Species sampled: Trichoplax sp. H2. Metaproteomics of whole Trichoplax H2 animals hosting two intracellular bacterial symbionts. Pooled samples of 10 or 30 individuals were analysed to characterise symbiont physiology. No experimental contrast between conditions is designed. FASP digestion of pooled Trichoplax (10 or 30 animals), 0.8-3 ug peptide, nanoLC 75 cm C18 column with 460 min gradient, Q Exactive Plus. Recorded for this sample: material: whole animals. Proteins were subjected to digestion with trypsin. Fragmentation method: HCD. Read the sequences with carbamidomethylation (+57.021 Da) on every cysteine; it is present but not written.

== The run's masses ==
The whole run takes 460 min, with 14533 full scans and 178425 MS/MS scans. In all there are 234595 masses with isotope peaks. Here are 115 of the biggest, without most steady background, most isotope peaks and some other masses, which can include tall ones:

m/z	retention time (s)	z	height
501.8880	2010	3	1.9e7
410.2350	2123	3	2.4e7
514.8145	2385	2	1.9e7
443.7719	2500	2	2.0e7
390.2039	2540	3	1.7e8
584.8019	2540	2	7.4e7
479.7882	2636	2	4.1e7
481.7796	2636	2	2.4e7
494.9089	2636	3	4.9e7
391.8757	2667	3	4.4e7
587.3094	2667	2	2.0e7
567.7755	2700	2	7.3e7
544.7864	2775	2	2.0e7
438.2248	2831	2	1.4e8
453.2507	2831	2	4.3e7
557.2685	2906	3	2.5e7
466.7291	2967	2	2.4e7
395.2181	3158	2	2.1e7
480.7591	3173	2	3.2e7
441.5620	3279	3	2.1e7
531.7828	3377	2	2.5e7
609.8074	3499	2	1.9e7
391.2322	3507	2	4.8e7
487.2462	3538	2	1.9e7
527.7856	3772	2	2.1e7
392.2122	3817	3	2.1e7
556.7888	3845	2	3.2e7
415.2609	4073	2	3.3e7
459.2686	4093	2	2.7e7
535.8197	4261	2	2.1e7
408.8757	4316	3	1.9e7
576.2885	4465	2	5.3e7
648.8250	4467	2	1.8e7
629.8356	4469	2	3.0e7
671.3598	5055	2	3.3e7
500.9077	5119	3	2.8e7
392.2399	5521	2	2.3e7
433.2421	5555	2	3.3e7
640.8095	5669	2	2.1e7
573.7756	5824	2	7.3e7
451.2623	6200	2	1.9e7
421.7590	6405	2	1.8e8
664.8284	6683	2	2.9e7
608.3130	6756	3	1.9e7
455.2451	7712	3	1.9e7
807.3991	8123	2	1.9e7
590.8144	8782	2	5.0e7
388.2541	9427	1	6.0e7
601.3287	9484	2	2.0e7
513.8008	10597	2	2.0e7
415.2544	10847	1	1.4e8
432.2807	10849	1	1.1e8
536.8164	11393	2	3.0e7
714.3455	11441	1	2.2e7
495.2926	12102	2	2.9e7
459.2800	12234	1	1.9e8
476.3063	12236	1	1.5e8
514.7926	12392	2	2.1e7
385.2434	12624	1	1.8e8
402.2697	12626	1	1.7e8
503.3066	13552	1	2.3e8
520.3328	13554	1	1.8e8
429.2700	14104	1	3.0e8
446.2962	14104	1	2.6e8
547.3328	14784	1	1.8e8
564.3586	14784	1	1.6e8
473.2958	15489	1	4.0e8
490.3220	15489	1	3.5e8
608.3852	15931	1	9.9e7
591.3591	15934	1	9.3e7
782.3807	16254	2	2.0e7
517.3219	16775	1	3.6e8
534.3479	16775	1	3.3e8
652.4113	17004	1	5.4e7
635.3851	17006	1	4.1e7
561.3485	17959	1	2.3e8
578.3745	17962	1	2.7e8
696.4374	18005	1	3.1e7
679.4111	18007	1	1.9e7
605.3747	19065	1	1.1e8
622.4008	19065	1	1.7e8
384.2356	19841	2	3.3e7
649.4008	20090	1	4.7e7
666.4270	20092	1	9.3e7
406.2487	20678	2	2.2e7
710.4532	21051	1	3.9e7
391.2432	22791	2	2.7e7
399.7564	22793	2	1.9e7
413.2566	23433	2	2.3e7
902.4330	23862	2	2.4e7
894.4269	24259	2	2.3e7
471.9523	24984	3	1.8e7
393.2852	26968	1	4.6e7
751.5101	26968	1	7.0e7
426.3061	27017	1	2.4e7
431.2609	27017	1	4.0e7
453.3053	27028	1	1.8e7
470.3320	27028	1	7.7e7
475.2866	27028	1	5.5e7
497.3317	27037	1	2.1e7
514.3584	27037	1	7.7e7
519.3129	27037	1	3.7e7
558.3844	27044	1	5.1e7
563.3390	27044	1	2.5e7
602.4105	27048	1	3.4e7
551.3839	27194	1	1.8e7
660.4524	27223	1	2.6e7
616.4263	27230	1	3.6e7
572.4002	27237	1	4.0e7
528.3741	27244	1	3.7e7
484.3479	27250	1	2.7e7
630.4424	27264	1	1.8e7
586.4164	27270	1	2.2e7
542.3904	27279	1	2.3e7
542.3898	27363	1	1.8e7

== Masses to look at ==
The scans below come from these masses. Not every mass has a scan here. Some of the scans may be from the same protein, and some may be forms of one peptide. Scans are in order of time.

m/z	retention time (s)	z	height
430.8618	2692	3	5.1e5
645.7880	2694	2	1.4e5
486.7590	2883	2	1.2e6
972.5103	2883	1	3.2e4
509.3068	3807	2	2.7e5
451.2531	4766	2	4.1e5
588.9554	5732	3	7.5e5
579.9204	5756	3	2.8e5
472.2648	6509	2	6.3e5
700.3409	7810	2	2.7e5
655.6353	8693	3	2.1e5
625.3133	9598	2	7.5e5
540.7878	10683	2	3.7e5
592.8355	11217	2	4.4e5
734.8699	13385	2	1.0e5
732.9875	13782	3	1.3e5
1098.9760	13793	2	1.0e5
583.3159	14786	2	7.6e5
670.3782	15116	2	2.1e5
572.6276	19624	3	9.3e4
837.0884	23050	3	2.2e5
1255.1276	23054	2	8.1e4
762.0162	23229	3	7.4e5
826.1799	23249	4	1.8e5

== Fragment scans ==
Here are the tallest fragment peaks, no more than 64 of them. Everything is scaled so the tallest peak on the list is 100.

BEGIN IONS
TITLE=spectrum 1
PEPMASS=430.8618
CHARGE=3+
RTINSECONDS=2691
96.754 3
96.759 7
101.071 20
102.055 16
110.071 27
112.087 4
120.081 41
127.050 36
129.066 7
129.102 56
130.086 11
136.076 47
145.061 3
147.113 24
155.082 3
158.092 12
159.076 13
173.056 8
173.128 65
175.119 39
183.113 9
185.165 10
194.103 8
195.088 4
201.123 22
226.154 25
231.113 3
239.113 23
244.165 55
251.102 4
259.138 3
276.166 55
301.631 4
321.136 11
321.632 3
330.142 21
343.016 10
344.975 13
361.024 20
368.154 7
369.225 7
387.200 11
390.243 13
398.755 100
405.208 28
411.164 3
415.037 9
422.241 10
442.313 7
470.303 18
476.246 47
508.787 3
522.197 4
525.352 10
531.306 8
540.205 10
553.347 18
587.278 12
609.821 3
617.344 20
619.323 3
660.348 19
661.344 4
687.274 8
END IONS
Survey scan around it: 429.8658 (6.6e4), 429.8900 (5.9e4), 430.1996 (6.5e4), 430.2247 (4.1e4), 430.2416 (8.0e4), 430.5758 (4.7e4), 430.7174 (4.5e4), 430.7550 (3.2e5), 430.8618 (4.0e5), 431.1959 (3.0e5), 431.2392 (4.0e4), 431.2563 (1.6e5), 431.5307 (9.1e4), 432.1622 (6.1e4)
Candidate: GDTHEFQAETR
Match confidence: very high
Protein: Heat shock protein 75 kDa, mitochondrial (TRIADDRAFT_25786, B3RX84, Trichoplax adhaerens)
Peaks accounted for: {"immonium Q": 101.071, "immonium E": 102.055, "immonium H": 110.071, "immonium R-NH3": 112.087, "immonium F": 120.081, "a_2": 145.061, "y_1-NH3": 158.092, "b_2": 173.056, "y_1": 175.119, "y_3-H2O²⁺": 194.103, "y_2-NH3": 259.138, "y_2": 276.166, "int(THE)": 368.154, "y_3-H2O": 387.200, "y_3": 405.208, "b_4": 411.164, "y_4": 476.246, "b_5-H2O": 522.197, "b_5": 540.205, "y_5-NH3": 587.278, "b_6": 687.274}

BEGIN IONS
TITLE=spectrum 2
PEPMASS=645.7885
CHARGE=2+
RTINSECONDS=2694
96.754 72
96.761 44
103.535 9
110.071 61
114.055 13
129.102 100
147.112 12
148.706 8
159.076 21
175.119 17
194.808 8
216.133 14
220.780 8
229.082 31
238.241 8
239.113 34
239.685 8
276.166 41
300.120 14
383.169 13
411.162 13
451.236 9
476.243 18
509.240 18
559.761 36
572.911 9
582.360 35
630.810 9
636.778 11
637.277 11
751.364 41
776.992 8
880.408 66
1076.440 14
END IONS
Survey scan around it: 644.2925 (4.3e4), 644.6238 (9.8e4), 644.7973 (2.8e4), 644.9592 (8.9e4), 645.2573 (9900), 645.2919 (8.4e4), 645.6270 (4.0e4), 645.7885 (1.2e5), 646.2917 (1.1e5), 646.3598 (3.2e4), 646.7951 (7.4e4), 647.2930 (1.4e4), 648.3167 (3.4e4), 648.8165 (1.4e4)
The same neutral mass as scan 1, at another charge and at about the same time. Recurring here: scan 1's b_4, y_1, y_2 and y_4.
Candidate: GDTHEFQAETR
Match confidence: very high
Protein: Heat shock protein 75 kDa, mitochondrial (TRIADDRAFT_25786, B3RX84, Trichoplax adhaerens)
Peaks accounted for: {"immonium H": 110.071, "y_1": 175.119, "y_2": 276.166, "b_4": 411.162, "y_4": 476.243, "y_8²⁺": 509.240, "y_9²⁺": 559.761, "precursor-H2O²⁺": 636.778, "precursor-NH3²⁺": 637.277, "y_6": 751.364, "y_7": 880.408}

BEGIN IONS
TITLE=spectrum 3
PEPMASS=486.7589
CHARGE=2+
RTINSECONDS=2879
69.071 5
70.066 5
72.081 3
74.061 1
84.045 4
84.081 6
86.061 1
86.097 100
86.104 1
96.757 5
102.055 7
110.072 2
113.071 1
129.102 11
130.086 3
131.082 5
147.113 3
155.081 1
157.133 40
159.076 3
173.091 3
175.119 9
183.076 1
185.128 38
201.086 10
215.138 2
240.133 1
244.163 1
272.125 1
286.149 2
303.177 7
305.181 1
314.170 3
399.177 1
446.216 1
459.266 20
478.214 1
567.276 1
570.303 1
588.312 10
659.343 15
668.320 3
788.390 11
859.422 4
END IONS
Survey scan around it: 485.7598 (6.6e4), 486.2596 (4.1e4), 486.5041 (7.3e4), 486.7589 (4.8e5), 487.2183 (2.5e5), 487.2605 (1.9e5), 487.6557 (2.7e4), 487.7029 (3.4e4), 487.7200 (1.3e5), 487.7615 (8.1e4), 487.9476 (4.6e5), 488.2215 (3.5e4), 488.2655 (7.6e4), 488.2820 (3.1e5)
Candidate: IAEAEGVQR
Match confidence: very high
Protein: Heat shock protein 75 kDa, mitochondrial (TRIADDRAFT_25786, B3RX84, Trichoplax adhaerens)
Peaks accounted for: {"immonium V": 72.081, "immonium E-H2O": 84.045, "immonium L/I": 86.097, "immonium E": 102.055, "a_2": 157.133, "int(AE-CO)": 173.091, "y_1": 175.119, "int(AE-H2O)": 183.076, "b_2": 185.128, "int(AE)": 201.086, "int(AEA)": 272.125, "y_2-NH3": 286.149, "y_2": 303.177, "b_3": 314.170, "y_4": 459.266, "y_5-H2O": 570.303, "y_5": 588.312, "y_6": 659.343, "y_7": 788.390, "y_8": 859.422}

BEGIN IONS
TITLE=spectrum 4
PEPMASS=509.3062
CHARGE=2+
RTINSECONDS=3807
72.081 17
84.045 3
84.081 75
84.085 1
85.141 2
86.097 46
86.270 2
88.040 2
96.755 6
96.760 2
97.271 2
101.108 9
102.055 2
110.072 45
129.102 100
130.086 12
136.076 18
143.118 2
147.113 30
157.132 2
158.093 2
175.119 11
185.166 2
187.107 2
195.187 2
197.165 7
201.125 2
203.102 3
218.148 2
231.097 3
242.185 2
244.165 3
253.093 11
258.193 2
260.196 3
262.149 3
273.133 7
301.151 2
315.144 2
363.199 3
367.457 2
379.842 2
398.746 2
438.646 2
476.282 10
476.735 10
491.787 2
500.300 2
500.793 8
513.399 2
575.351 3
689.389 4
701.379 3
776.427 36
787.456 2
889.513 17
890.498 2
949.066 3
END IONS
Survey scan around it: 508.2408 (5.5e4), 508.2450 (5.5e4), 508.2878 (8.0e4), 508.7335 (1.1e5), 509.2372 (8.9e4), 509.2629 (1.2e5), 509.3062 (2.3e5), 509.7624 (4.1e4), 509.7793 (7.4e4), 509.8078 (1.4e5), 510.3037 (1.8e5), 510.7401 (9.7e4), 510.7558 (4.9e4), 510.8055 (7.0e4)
Candidate: KLSNVLTSR
Match confidence: very high
Protein: Heat shock protein 75 kDa, mitochondrial (TRIADDRAFT_25786, B3RX84, Trichoplax adhaerens)
Peaks accounted for: {"immonium V": 72.081, "immonium K-NH3": 84.081, "immonium L/I": 86.097, "a_1": 101.108, "y_1-NH3": 158.093, "y_1": 175.119, "b_2": 242.185, "y_2": 262.149, "int(SNV)": 301.151, "y_3": 363.199, "y_4": 476.282, "precursor-H2O²⁺": 500.300, "precursor-NH3²⁺": 500.793, "y_5": 575.351, "y_6": 689.389, "y_7": 776.427, "y_8": 889.513}

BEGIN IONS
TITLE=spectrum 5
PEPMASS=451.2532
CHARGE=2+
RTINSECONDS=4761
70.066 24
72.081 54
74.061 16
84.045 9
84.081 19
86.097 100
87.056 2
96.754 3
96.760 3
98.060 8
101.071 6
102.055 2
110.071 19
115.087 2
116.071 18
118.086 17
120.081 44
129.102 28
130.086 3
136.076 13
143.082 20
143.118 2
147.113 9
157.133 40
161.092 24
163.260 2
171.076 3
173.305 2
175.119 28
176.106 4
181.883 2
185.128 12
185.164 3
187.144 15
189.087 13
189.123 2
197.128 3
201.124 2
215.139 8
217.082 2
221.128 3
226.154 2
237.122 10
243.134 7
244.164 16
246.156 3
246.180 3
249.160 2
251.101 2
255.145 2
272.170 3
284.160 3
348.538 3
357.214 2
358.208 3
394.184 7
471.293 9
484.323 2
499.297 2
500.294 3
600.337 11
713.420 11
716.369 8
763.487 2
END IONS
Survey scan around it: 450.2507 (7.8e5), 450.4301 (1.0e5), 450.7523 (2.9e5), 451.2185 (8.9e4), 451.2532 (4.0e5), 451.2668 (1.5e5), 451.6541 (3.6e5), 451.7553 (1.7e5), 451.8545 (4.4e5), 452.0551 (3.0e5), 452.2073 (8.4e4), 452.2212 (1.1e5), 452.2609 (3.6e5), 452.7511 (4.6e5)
Candidate: STLEINPK
Match confidence: very high
Protein: Heat shock protein 75 kDa, mitochondrial (TRIADDRAFT_25786, B3RX84, Trichoplax adhaerens)
Peaks accounted for: {"immonium P": 70.066, "immonium T": 74.061, "immonium E-H2O": 84.045, "immonium K-NH3": 84.081, "immonium L/I": 86.097, "immonium N": 87.056, "immonium E": 102.055, "y_1-H2O": 129.102, "y_1-NH3": 130.086, "y_1": 147.113, "a_2": 161.092, "b_2-H2O": 171.076, "b_2": 189.087, "y_2-H2O": 226.154, "y_2": 244.164, "b_3-H2O": 284.160, "y_6²⁺": 357.214, "y_3": 358.208, "y_4": 471.293, "y_5": 600.337, "y_6": 713.420}

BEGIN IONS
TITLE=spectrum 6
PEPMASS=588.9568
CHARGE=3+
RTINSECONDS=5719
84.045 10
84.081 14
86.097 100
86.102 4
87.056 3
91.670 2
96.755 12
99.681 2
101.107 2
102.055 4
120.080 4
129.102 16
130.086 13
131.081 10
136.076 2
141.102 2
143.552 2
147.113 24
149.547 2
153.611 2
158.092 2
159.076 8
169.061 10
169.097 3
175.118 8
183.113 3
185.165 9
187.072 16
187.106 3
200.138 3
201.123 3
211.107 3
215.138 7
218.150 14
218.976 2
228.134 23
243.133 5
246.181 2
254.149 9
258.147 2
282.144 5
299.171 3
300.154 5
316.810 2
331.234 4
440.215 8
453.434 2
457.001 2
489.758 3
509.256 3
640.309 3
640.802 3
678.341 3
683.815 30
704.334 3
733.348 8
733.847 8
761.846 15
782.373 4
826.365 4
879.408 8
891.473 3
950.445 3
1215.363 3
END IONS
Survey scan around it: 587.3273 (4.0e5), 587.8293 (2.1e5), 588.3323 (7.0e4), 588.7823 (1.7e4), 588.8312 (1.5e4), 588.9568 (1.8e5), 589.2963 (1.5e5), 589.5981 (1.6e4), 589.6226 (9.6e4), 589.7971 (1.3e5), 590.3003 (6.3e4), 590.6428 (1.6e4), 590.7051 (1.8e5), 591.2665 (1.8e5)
Candidate: EGLVSADDSSTKEDIAK
Match confidence: very high
Protein: Heat shock protein 75 kDa, mitochondrial (TRIADDRAFT_25786, B3RX84, Trichoplax adhaerens)
Peaks accounted for: {"immonium E-H2O": 84.045, "immonium K-NH3": 84.081, "immonium L/I": 86.097, "immonium K": 101.107, "a_1": 102.055, "y_1-H2O": 129.102, "y_1-NH3": 130.086, "y_1": 147.113, "a_2": 159.076, "b_2-H2O": 169.061, "int(VS-H2O)": 169.097, "b_2": 187.072, "int(VS)": 187.106, "y_2-H2O": 200.138, "y_2-NH3": 201.123, "y_2": 218.150, "b_3-H2O": 282.144, "b_3": 300.154, "y_3": 331.234, "y_9²⁺": 489.758, "y_12²⁺": 640.309, "y_13²⁺": 683.815, "y_14²⁺": 733.348, "y_14²⁺ iso1": 733.847, "y_8": 891.473}

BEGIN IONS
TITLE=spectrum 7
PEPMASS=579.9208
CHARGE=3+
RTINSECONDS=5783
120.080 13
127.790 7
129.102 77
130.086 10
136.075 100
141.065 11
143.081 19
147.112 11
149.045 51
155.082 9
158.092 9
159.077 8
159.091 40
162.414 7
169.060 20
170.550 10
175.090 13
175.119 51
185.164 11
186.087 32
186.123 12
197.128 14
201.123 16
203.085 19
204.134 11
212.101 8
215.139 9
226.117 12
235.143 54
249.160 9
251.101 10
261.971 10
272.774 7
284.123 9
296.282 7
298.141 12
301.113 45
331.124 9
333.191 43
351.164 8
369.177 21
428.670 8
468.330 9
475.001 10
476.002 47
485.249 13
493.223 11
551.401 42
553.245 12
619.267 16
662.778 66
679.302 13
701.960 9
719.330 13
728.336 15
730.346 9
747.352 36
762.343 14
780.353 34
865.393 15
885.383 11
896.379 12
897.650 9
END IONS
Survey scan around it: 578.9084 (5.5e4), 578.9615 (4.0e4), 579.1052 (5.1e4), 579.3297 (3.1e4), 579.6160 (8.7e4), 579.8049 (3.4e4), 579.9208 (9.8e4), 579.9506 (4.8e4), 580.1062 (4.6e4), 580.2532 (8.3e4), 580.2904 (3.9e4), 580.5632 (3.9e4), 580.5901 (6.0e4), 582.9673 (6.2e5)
Candidate: ANDISDQEHQDFYR
Match confidence: very high
Protein: Heat shock protein 75 kDa, mitochondrial (TRIADDRAFT_25786, B3RX84, Trichoplax adhaerens)
Peaks accounted for: {"immonium F": 120.080, "immonium Y": 136.075, "a_2": 158.092, "b_2-NH3": 169.060, "y_1": 175.119, "b_2": 186.087, "b_3": 301.113, "int(SDQ)": 331.124, "y_3": 485.249, "y_9²⁺": 619.267, "y_10²⁺": 662.778, "y_11²⁺": 719.330, "y_5": 728.336, "y_6": 865.393}

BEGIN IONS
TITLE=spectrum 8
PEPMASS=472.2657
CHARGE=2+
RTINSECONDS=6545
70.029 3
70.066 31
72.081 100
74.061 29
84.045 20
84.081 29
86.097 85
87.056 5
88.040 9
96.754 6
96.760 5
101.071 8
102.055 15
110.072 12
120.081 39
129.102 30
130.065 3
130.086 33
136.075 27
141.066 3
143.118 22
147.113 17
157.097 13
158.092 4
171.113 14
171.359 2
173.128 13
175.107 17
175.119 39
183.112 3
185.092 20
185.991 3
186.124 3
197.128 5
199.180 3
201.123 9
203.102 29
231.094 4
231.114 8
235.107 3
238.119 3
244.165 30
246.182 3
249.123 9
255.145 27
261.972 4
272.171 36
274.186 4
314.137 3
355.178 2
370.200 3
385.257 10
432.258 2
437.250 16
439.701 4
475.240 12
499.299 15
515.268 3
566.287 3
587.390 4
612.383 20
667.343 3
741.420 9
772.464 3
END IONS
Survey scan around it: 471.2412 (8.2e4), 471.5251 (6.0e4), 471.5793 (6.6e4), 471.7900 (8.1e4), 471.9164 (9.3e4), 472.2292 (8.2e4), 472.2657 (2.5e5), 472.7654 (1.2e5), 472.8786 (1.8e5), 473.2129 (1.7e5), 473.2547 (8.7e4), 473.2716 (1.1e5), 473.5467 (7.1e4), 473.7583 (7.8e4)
Candidate: TTEINIPR
Match confidence: very high
Protein: Heat shock protein 75 kDa, mitochondrial (TRIADDRAFT_25786, B3RX84, Trichoplax adhaerens)
Peaks accounted for: {"immonium P": 70.066, "a_1": 74.061, "immonium E-H2O": 84.045, "immonium L/I": 86.097, "immonium N": 87.056, "immonium E": 102.055, "y_1-NH3": 158.092, "a_2": 175.107, "y_1": 175.119, "b_2-H2O": 185.092, "b_2": 203.102, "y_2-NH3": 255.145, "y_2": 272.171, "b_3-H2O": 314.137, "y_3": 385.257, "y_4": 499.299, "y_5": 612.383, "y_6": 741.420}

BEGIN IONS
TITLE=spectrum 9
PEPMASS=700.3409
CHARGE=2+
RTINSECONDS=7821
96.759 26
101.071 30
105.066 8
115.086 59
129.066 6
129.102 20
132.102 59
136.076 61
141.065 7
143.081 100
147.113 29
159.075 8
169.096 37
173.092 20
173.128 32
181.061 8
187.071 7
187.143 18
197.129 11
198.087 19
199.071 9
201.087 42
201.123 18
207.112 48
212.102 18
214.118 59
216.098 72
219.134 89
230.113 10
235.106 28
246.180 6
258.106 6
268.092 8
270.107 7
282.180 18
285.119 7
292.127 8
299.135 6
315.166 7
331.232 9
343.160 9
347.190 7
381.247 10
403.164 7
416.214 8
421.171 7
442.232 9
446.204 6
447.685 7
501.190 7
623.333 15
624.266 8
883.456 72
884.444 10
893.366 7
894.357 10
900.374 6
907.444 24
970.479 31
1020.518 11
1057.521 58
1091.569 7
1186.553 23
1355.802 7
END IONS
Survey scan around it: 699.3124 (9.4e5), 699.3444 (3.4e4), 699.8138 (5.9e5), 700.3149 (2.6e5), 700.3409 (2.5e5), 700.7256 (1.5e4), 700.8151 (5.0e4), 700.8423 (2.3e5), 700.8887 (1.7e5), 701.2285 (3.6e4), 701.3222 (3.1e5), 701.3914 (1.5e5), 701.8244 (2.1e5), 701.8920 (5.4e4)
Candidate: AAAESSPYYEALK
Match confidence: very high
Protein: Heat shock protein 75 kDa, mitochondrial (TRIADDRAFT_25786, B3RX84, Trichoplax adhaerens)
Peaks accounted for: {"a_2": 115.086, "y_1-H2O": 129.102, "immonium Y": 136.076, "b_2": 143.081, "y_1": 147.113, "b_3": 214.118, "a_4": 315.166, "y_3": 331.232, "b_4": 343.160, "y_7²⁺": 442.232, "y_5": 623.333, "int(PYYEA)": 624.266, "y_7": 883.456, "y_8": 970.479, "y_9": 1057.521, "y_10": 1186.553}

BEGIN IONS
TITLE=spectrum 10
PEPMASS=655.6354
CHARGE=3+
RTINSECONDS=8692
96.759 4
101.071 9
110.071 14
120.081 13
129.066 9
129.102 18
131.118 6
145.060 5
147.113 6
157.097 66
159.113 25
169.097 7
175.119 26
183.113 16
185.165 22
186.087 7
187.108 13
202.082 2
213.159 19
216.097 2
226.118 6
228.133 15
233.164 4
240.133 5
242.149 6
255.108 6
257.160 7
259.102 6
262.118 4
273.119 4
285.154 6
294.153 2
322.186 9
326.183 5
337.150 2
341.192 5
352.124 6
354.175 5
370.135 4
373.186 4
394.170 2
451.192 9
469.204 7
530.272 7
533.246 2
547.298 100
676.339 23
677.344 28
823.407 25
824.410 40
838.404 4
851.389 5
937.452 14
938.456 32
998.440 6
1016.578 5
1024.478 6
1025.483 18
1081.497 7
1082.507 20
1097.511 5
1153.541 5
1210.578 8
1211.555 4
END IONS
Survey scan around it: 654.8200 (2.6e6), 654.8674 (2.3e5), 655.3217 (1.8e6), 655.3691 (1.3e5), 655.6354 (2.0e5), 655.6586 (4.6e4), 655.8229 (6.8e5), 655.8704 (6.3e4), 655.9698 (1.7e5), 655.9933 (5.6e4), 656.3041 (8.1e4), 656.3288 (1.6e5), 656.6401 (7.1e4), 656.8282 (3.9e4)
Candidate: SVLQDSPSYHWTSDGTGK
Match confidence: low
Protein: Heat shock protein 75 kDa, mitochondrial (TRIADDRAFT_25786, B3RX84, Trichoplax adhaerens), if the peptide is right
Peaks accounted for: {"immonium Q": 101.071, "immonium H": 110.071, "y_1-H2O": 129.102, "y_1": 147.113, "a_2": 159.113, "b_2-H2O": 169.097, "b_2": 187.108, "y_8": 851.389, "b_10-NH3": 1097.511}
Probable co-eluting peptide: VGAGSNFEPQFR (2+), giving b_2 157.097, y_1 175.119, b_3 228.133, b_4 285.154, y_2 322.186, y_4 547.298, y_5 676.339, y_6 823.407, y_7 937.452, y_8 1024.478

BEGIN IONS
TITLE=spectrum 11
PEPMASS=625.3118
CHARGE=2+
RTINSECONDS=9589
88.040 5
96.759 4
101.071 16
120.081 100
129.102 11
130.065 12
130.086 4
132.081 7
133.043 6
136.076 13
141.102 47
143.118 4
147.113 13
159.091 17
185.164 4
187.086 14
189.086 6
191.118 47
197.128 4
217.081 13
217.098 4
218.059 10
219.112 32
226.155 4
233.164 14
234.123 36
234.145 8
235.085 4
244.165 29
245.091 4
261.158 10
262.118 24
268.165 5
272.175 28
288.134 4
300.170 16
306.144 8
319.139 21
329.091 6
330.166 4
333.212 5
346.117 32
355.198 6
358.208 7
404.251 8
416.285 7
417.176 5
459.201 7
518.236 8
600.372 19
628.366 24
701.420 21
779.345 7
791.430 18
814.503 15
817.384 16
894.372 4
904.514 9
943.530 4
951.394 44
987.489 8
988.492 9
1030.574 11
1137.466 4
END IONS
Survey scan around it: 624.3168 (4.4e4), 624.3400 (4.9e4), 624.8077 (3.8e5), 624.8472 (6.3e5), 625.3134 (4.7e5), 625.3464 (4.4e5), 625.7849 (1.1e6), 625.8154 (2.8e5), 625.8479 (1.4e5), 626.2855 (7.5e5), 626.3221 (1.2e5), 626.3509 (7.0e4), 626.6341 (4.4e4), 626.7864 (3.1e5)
Candidate: CGQLYPDGLVK
Match confidence: high
Protein: V-type proton ATPase subunit (TRIADDRAFT_37067, B3RJ29, Trichoplax adhaerens)
Peaks accounted for: {"immonium D": 88.040, "immonium Q": 101.071, "y_1-H2O": 129.102, "y_1-NH3": 130.086, "a_1": 133.043, "immonium Y": 136.076, "y_1": 147.113, "b_2": 218.059, "b_3-NH3": 329.091, "b_3": 346.117, "y_4": 416.285, "b_4": 459.201, "y_6": 628.366, "y_7": 791.430, "y_8": 904.514}
Probable co-eluting peptide: FASEITPVAVSK (2+), giving b_2 219.112, y_2 234.145, b_3 306.144, y_3 333.212, y_4 404.251, y_6 600.372, y_7 701.420, y_8 814.503, y_10 1030.574

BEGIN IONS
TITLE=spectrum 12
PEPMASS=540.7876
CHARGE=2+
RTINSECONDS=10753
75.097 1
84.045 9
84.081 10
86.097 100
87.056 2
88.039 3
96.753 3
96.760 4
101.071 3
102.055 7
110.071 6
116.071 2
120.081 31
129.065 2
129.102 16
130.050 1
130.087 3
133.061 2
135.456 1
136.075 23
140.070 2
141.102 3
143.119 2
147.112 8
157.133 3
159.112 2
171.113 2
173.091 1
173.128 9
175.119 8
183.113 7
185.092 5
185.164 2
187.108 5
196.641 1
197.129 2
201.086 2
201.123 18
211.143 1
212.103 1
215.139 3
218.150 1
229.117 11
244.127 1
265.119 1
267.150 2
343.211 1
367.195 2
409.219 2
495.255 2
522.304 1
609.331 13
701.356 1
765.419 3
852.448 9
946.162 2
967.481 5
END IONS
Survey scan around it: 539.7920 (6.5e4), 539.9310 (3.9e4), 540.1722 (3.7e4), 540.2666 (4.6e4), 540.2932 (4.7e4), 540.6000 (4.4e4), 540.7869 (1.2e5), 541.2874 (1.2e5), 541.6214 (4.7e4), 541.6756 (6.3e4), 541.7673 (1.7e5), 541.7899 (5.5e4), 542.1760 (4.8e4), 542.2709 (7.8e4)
Candidate: IDSGVSLFSR
Match confidence: very high
Protein: Heat shock protein 75 kDa, mitochondrial (TRIADDRAFT_25786, B3RX84, Trichoplax adhaerens)
Peaks accounted for: {"immonium L/I": 86.097, "immonium D": 88.039, "immonium F": 120.081, "int(VS-CO)": 159.112, "y_1": 175.119, "int(VS)": 187.108, "a_2": 201.123, "b_2": 229.117, "int(SGV)": 244.127, "y_3": 409.219, "y_4": 522.304, "y_5": 609.331, "y_7": 765.419, "y_8": 852.448, "y_9": 967.481}

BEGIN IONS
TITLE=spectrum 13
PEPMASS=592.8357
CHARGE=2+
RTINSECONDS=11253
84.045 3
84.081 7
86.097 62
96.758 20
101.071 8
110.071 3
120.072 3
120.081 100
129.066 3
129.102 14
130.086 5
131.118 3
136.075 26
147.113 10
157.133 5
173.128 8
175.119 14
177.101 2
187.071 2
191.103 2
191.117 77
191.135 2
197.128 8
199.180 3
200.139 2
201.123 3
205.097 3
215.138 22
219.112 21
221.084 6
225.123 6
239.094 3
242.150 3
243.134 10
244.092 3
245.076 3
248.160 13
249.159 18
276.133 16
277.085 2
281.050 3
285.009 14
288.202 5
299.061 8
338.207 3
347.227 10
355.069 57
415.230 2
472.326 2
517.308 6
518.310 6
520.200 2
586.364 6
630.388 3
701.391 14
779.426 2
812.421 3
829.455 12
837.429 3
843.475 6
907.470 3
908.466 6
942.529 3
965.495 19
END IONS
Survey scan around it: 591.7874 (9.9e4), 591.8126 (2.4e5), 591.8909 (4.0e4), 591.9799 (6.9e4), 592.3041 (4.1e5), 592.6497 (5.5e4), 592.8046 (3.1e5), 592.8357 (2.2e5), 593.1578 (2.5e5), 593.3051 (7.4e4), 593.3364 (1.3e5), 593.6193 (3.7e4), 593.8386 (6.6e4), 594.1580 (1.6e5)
Candidate: ELLQDNALIR
Match confidence: very high
Protein: Heat shock protein 75 kDa, mitochondrial (TRIADDRAFT_25786, B3RX84, Trichoplax adhaerens)
Peaks accounted for: {"immonium E-H2O": 84.045, "immonium L/I": 86.097, "immonium Q": 101.071, "y_1": 175.119, "a_2": 215.138, "b_2-H2O": 225.123, "b_2": 243.134, "y_2": 288.202, "b_3-H2O": 338.207, "y_7²⁺": 415.230, "y_4": 472.326, "y_5": 586.364, "y_6": 701.391, "y_7-NH3": 812.421, "y_7": 829.455, "y_8": 942.529}
Probable co-eluting peptide: AFGADEFVVTK (2+), giving y_1 147.113, b_2 219.112, y_2 248.160, b_3 276.133, y_3 347.227, y_7 837.429, y_8 908.466, y_9 965.495

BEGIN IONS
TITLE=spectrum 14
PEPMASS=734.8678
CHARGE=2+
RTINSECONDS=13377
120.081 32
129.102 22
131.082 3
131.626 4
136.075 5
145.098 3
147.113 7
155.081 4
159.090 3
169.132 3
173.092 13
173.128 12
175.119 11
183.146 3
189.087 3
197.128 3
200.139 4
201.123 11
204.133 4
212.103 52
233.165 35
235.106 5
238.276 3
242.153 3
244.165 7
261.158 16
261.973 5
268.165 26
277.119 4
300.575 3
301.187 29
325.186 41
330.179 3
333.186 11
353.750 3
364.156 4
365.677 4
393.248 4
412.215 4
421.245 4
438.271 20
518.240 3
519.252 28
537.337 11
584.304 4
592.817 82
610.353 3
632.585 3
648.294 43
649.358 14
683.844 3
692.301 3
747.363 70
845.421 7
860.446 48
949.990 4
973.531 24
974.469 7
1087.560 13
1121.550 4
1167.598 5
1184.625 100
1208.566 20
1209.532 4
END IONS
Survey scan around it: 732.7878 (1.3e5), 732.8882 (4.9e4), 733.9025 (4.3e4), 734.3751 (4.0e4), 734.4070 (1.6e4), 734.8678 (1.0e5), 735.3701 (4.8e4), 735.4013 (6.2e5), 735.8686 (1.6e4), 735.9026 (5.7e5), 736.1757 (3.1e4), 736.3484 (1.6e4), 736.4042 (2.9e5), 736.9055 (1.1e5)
Candidate: LFSFESSLQEPGK
Match confidence: very high
Protein: Heat shock protein 75 kDa, mitochondrial (TRIADDRAFT_25786, B3RX84, Trichoplax adhaerens)
Peaks accounted for: {"immonium F": 120.081, "y_1-H2O": 129.102, "y_1": 147.113, "y_2": 204.133, "a_2": 233.165, "b_2": 261.158, "y_3": 301.187, "b_3-H2O": 330.179, "y_4-H2O": 412.215, "y_8": 845.421, "y_9": 974.469, "y_10": 1121.550, "y_11": 1208.566}

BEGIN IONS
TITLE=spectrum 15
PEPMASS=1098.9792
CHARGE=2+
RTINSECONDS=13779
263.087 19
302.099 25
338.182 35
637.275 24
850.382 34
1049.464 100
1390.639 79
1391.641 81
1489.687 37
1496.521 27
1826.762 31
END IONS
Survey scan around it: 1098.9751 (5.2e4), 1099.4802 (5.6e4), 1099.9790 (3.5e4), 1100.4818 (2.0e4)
Candidate: ADDYDQVQNVAQYYGEYR
Match confidence: high
Protein: V-type proton ATPase subunit (TRIADDRAFT_37067, B3RJ29, Trichoplax adhaerens)
Peaks accounted for: {"b_3": 302.099, "y_2": 338.182, "y_6": 850.382, "y_8": 1049.464, "y_11": 1390.639, "y_11 iso1": 1391.641, "y_12": 1489.687}

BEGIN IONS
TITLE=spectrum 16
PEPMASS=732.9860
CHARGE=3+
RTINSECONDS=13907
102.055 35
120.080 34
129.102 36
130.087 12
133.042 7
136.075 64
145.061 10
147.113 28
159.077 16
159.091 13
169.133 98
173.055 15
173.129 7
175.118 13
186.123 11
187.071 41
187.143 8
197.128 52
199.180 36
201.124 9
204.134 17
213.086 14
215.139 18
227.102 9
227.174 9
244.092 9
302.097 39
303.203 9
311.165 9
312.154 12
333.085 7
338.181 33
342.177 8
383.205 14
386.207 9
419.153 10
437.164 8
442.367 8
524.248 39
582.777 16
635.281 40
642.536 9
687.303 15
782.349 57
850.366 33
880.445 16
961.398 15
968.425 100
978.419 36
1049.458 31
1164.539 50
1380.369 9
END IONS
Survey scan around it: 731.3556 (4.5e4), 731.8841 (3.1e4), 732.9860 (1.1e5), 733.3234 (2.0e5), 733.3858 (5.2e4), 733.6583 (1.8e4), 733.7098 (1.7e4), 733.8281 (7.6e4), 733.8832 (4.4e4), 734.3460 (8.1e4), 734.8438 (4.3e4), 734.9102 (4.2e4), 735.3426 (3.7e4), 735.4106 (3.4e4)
Same neutral mass as scan 15, in a different charge state, but 2 min later. Recurring here: scan 15's b_3, y_2, y_6 and y_8.
Candidate: ADDYDQVQNVAQYYGEYR
Match confidence: very high
Protein: V-type proton ATPase subunit (TRIADDRAFT_37067, B3RJ29, Trichoplax adhaerens)
Peaks accounted for: {"immonium E": 102.055, "immonium Y": 136.075, "a_2": 159.077, "y_1": 175.118, "b_2": 187.071, "b_3": 302.097, "y_2": 338.181, "int(VQN)": 342.177, "y_4": 524.248, "y_5": 687.303, "y_6": 850.366, "y_7-NH3": 961.398, "y_7": 978.419, "y_8": 1049.458}
Probable co-eluting peptide: DGEPVWFGCDVGK (2+), giving y_1 147.113, b_2 173.055, y_2 204.134, y_3 303.203, y_6 635.281, y_7 782.349, y_8 968.425, y_10 1164.539

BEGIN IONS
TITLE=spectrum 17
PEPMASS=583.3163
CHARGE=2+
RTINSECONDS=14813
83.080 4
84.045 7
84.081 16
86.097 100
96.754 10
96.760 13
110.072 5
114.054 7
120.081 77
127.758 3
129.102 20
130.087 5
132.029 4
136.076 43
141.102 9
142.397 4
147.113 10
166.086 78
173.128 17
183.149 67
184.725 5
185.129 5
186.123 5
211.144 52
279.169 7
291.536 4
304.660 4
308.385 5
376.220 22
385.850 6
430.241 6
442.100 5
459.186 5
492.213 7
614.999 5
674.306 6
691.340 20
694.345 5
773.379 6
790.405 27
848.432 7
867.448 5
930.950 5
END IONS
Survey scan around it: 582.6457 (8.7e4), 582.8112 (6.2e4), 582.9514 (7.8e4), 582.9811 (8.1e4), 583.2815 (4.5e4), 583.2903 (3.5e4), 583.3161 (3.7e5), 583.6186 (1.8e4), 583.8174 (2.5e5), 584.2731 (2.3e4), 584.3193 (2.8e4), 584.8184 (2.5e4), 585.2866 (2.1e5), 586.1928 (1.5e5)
Candidate: GKIDNYVPIF
Match confidence: very high
Protein: V-type proton ATPase subunit (TRIADDRAFT_37067, B3RJ29, Trichoplax adhaerens)
Peaks accounted for: {"immonium K-NH3": 84.081, "immonium L/I": 86.097, "immonium F": 120.081, "immonium Y": 136.076, "y_1": 166.086, "int(PI-CO)": 183.149, "b_2": 186.123, "int(PI)": 211.144, "y_2": 279.169, "y_3": 376.220, "b_6-NH3": 674.306, "b_6": 691.340, "b_7-NH3": 773.379, "b_7": 790.405}

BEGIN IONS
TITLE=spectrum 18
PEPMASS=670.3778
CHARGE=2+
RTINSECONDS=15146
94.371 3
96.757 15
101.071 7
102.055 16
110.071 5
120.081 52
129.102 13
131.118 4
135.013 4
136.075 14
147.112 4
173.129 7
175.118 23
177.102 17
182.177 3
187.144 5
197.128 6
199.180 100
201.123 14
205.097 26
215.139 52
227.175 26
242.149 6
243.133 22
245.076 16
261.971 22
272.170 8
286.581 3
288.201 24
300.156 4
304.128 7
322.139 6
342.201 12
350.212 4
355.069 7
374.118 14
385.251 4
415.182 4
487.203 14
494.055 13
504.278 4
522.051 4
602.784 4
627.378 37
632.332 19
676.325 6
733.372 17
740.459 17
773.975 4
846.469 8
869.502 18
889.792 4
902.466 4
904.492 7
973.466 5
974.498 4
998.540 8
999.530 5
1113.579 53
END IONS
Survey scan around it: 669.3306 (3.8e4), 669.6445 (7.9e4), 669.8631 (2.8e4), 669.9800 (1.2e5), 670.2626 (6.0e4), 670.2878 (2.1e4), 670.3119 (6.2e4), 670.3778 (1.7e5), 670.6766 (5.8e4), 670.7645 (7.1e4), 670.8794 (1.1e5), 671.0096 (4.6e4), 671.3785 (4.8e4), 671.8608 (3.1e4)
Candidate: IIDEELPLEIR
Match confidence: very high
Protein: Heat shock protein 75 kDa, mitochondrial (TRIADDRAFT_25786, B3RX84, Trichoplax adhaerens)
Peaks accounted for: {"immonium E": 102.055, "y_1": 175.118, "a_2": 199.180, "b_2": 227.175, "y_2": 288.201, "b_3": 342.201, "int(DEE)": 374.118, "int(IDEE)": 487.203, "y_5": 627.378, "y_6": 740.459, "y_7": 869.502, "y_8": 998.540, "y_9": 1113.579}

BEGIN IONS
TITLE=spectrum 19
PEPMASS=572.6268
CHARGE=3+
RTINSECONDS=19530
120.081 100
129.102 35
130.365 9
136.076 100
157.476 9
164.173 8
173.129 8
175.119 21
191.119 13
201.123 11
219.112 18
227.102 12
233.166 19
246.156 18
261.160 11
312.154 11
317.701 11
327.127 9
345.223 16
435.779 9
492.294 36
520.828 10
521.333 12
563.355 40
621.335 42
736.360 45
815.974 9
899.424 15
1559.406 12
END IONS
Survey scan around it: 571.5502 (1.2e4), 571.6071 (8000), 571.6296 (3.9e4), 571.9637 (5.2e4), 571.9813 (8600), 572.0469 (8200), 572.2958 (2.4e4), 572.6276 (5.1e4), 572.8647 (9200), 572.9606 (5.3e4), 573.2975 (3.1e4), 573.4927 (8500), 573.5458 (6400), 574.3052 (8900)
Candidate: no reliable match

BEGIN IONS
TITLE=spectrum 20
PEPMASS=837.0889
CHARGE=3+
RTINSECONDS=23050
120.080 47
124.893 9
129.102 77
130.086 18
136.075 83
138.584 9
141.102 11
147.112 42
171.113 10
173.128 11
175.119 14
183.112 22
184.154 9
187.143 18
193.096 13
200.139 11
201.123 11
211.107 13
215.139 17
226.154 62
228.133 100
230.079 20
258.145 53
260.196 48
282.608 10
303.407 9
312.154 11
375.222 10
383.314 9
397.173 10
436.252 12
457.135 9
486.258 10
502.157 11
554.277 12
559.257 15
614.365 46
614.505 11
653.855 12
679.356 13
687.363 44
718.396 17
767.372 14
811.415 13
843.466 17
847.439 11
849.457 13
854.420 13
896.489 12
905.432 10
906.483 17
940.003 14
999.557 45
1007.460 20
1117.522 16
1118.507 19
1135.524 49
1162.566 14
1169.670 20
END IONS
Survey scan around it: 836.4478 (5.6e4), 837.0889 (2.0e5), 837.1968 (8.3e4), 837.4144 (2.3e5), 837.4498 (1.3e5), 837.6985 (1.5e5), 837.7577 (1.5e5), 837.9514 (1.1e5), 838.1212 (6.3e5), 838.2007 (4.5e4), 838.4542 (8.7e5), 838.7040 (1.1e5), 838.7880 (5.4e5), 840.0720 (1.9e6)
Candidate: SGILTQGDYLNLVQCETLEDLK
Match confidence: high
Protein: V-type proton ATPase subunit (TRIADDRAFT_37067, B3RJ29, Trichoplax adhaerens)
Peaks accounted for: {"y_1-H2O": 129.102, "y_1-NH3": 130.086, "immonium Y": 136.075, "y_1": 147.112, "b_3": 258.145, "y_2": 260.196, "y_3": 375.222, "y_4-H2O": 486.258, "y_9-H2O²⁺": 559.257, "y_6": 718.396, "y_7": 847.439, "y_8": 1007.460, "y_9-H2O": 1117.522, "y_9-NH3": 1118.507, "y_9": 1135.524, "b_11": 1162.566}

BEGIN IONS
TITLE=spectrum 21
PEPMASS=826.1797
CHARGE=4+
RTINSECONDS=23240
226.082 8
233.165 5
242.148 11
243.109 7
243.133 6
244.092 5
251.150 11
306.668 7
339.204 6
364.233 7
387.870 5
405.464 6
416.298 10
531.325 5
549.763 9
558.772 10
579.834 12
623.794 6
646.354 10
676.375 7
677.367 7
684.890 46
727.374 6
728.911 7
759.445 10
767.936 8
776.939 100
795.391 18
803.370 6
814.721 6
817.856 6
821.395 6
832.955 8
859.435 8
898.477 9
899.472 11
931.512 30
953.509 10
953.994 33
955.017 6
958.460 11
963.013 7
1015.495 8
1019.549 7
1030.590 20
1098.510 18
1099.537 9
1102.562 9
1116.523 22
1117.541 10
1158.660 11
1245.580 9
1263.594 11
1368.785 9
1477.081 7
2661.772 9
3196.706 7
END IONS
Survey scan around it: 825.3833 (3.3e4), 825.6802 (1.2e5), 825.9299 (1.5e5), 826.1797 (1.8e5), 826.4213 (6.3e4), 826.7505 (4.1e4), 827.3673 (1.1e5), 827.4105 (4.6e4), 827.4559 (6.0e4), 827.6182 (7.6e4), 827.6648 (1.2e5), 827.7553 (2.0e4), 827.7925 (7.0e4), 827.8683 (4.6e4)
Candidate: LHLQSTDYGTFLQNEPSPLQVATIDDKLR isolated at M+2
Match confidence: high
Other possibilities: LHLQSTDYGTFLQ(deam)NEPSPLQVATIDDKLR isolated at M+1 (very low)
Protein: V-type proton ATPase subunit (TRIADDRAFT_37067, B3RJ29, Trichoplax adhaerens)
Peaks accounted for (top candidate): {"int(NE-H2O)": 226.082, "int(LQ)": 242.148, "int(QN)": 243.109, "int(NE)": 244.092, "b_2": 251.150, "int(PLQ)": 339.204, "b_3": 364.233, "y_3": 416.298, "y_4": 531.325, "b_10-H2O²⁺": 549.763, "b_10²⁺": 558.772, "y_10²⁺": 579.834, "b_11-NH3²⁺": 623.794, "y_5": 646.354, "y_12-NH3²⁺": 676.375, "y_12²⁺": 684.890, "y_6": 759.445, "y_14-H2O²⁺": 767.936, "y_14²⁺": 776.939, "b_7": 795.391, "y_15-NH3²⁺": 832.955, "y_16²⁺": 898.477, "y_8": 931.512, "y_17-H2O²⁺": 953.509, "y_17-NH3²⁺": 953.994, "b_8": 958.460, "b_9": 1015.495, "y_9": 1030.590, "b_10-H2O": 1098.510, "b_10": 1116.523, "y_10": 1158.660, "b_11-H2O": 1245.580, "b_11": 1263.594, "y_12": 1368.785}

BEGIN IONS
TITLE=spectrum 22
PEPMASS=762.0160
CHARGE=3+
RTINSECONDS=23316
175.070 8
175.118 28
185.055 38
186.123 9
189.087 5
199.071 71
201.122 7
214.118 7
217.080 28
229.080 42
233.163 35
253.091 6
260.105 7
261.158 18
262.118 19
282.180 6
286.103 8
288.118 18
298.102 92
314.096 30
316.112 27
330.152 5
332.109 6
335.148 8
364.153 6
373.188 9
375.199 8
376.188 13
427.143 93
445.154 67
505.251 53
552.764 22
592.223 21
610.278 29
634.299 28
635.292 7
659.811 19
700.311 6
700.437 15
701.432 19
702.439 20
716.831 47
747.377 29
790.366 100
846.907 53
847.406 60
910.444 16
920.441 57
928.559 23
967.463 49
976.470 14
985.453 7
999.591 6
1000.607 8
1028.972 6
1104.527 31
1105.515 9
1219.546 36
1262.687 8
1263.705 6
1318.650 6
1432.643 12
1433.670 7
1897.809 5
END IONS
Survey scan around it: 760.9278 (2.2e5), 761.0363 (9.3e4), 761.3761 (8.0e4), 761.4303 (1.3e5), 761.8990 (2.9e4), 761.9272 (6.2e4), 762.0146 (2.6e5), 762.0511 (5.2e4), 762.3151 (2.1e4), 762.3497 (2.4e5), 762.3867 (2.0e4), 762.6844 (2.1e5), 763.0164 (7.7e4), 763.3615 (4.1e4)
Candidate: (ac)-ADSEFLFNVDHGYLEGLCR
Match confidence: very high
Protein: V-type proton ATPase subunit (TRIADDRAFT_37067, B3RJ29, Trichoplax adhaerens)
Peaks accounted for: {"y_1": 175.118, "int(NV-CO)": 186.123, "int(SE-CO)": 189.087, "int(SE-H2O)": 199.071, "int(NV)": 214.118, "int(SE)": 217.080, "b_2": 229.080, "int(FL-CO)": 233.163, "int(DH)": 253.091, "int(FL)": 261.158, "int(FN)": 262.118, "a_3": 288.118, "b_3-H2O": 298.102, "int(DSE-H2O)": 314.096, "b_3": 316.112, "int(DSE)": 332.109, "y_2": 335.148, "int(LFN)": 375.199, "b_4-H2O": 427.143, "b_4": 445.154, "y_4": 505.251, "y_9²⁺": 552.764, "b_5": 592.223, "y_10²⁺": 610.278, "y_5": 634.299, "y_11²⁺": 659.811, "y_12²⁺": 716.831, "y_6": 747.377, "y_13²⁺": 790.366, "y_14²⁺": 846.907, "y_14²⁺ iso1": 847.406, "y_7": 910.444, "y_15²⁺": 920.441, "y_8": 967.463, "y_9": 1104.527, "y_10": 1219.546}

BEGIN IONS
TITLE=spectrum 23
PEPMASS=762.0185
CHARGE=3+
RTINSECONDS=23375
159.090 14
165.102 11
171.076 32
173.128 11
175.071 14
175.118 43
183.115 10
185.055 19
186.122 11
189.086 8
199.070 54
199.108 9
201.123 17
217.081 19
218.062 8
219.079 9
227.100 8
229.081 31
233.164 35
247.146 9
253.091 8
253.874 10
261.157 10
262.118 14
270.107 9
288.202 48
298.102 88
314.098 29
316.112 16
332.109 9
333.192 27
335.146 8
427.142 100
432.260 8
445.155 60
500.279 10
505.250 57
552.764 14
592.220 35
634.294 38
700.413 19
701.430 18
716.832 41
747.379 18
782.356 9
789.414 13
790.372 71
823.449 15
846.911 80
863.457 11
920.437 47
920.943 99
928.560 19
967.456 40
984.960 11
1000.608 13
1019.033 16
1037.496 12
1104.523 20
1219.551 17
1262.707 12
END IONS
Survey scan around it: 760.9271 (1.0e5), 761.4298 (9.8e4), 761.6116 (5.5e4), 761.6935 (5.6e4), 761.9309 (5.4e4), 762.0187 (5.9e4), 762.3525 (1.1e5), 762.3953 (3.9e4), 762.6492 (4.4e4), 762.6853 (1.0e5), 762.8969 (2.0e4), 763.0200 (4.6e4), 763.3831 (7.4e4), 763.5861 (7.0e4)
Same precursor as scan 22. Shared peaks include scan 22's y_8, y_9, y_9²⁺, y_10, y_12²⁺, y_13²⁺, y_14²⁺ and y_15²⁺.
Candidate: (ac)-ADSEFLFNVDHGYLEGLCR
Match confidence: very high
Protein: V-type proton ATPase subunit (TRIADDRAFT_37067, B3RJ29, Trichoplax adhaerens)
Peaks accounted for: {"y_1": 175.118, "int(SE-CO)": 189.086, "int(SE-H2O)": 199.070, "int(SE)": 217.081, "b_2": 229.081, "int(FL-CO)": 233.164, "int(DH)": 253.091, "int(FL)": 261.157, "int(FN)": 262.118, "b_3-H2O": 298.102, "int(DSE-H2O)": 314.098, "b_3": 316.112, "int(DSE)": 332.109, "y_2": 335.146, "b_4-H2O": 427.142, "b_4": 445.155, "y_4": 505.250, "y_9²⁺": 552.764, "b_5": 592.220, "y_5": 634.294, "y_12²⁺": 716.832, "y_6": 747.379, "y_13²⁺": 790.372, "y_14²⁺": 846.911, "y_15²⁺": 920.437, "y_15²⁺ iso1": 920.943, "y_8": 967.456, "y_16²⁺": 984.960, "y_9": 1104.523, "y_10": 1219.551}

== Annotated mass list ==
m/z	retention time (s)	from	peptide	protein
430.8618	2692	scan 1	GDTHEFQAETR	Heat shock protein 75 kDa, mitochondrial (B3RX84)
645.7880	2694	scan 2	GDTHEFQAETR	Heat shock protein 75 kDa, mitochondrial (B3RX84)
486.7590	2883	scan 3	IAEAEGVQR	Heat shock protein 75 kDa, mitochondrial (B3RX84)
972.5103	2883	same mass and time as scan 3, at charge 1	IAEAEGVQR	Heat shock protein 75 kDa, mitochondrial (B3RX84)
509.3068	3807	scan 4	KLSNVLTSR	Heat shock protein 75 kDa, mitochondrial (B3RX84)
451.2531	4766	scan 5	STLEINPK	Heat shock protein 75 kDa, mitochondrial (B3RX84)
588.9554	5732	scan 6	EGLVSADDSSTKEDIAK	Heat shock protein 75 kDa, mitochondrial (B3RX84)
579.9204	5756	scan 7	ANDISDQEHQDFYR	Heat shock protein 75 kDa, mitochondrial (B3RX84)
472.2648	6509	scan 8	TTEINIPR	Heat shock protein 75 kDa, mitochondrial (B3RX84)
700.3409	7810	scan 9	AAAESSPYYEALK	Heat shock protein 75 kDa, mitochondrial (B3RX84)
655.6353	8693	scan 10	SVLQDSPSYHWTSDGTGK (uncertain)	Heat shock protein 75 kDa, mitochondrial (B3RX84), if the peptide is right
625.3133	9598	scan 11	CGQLYPDGLVK	V-type proton ATPase subunit (B3RJ29)
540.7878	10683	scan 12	IDSGVSLFSR	Heat shock protein 75 kDa, mitochondrial (B3RX84)
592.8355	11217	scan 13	ELLQDNALIR	Heat shock protein 75 kDa, mitochondrial (B3RX84)
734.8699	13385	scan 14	LFSFESSLQEPGK	Heat shock protein 75 kDa, mitochondrial (B3RX84)
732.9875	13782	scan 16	ADDYDQVQNVAQYYGEYR	V-type proton ATPase subunit (B3RJ29)
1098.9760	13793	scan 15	ADDYDQVQNVAQYYGEYR	V-type proton ATPase subunit (B3RJ29)
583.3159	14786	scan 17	GKIDNYVPIF	V-type proton ATPase subunit (B3RJ29)
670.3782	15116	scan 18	IIDEELPLEIR	Heat shock protein 75 kDa, mitochondrial (B3RX84)
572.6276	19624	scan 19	no label	-
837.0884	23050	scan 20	SGILTQGDYLNLVQCETLEDLK	V-type proton ATPase subunit (B3RJ29)
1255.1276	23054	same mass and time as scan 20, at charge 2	SGILTQGDYLNLVQCETLEDLK	V-type proton ATPase subunit (B3RJ29)
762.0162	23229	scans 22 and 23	(ac)-ADSEFLFNVDHGYLEGLCR	V-type proton ATPase subunit (B3RJ29)
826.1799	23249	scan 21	LHLQSTDYGTFLQNEPSPLQVATIDDKLR isolated at M+2	V-type proton ATPase subunit (B3RJ29)

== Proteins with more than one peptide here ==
- Scans 1, 2, 3, 4, 5, 6, 7, 8, 9, 12, 13, 14 and 18: 12 peptides of Heat shock protein 75 kDa, mitochondrial (TRIADDRAFT_25786, B3RX84, Trichoplax adhaerens). These scans cover residues 8-18, 60-70, 169-177, 231-244, 288-297, 332-350, 379-408, 435-447, 587-594 and 600-607 of its 661 residues. Scan 10 may belong here too.
- Scans 11, 15, 16, 17, 20, 21, 22 and 23: 6 peptides of V-type proton ATPase subunit (TRIADDRAFT_37067, B3RJ29, Trichoplax adhaerens). These scans cover residues 2-20, 24-74, 243-253, 257-274 and 341-350 of its 350 residues.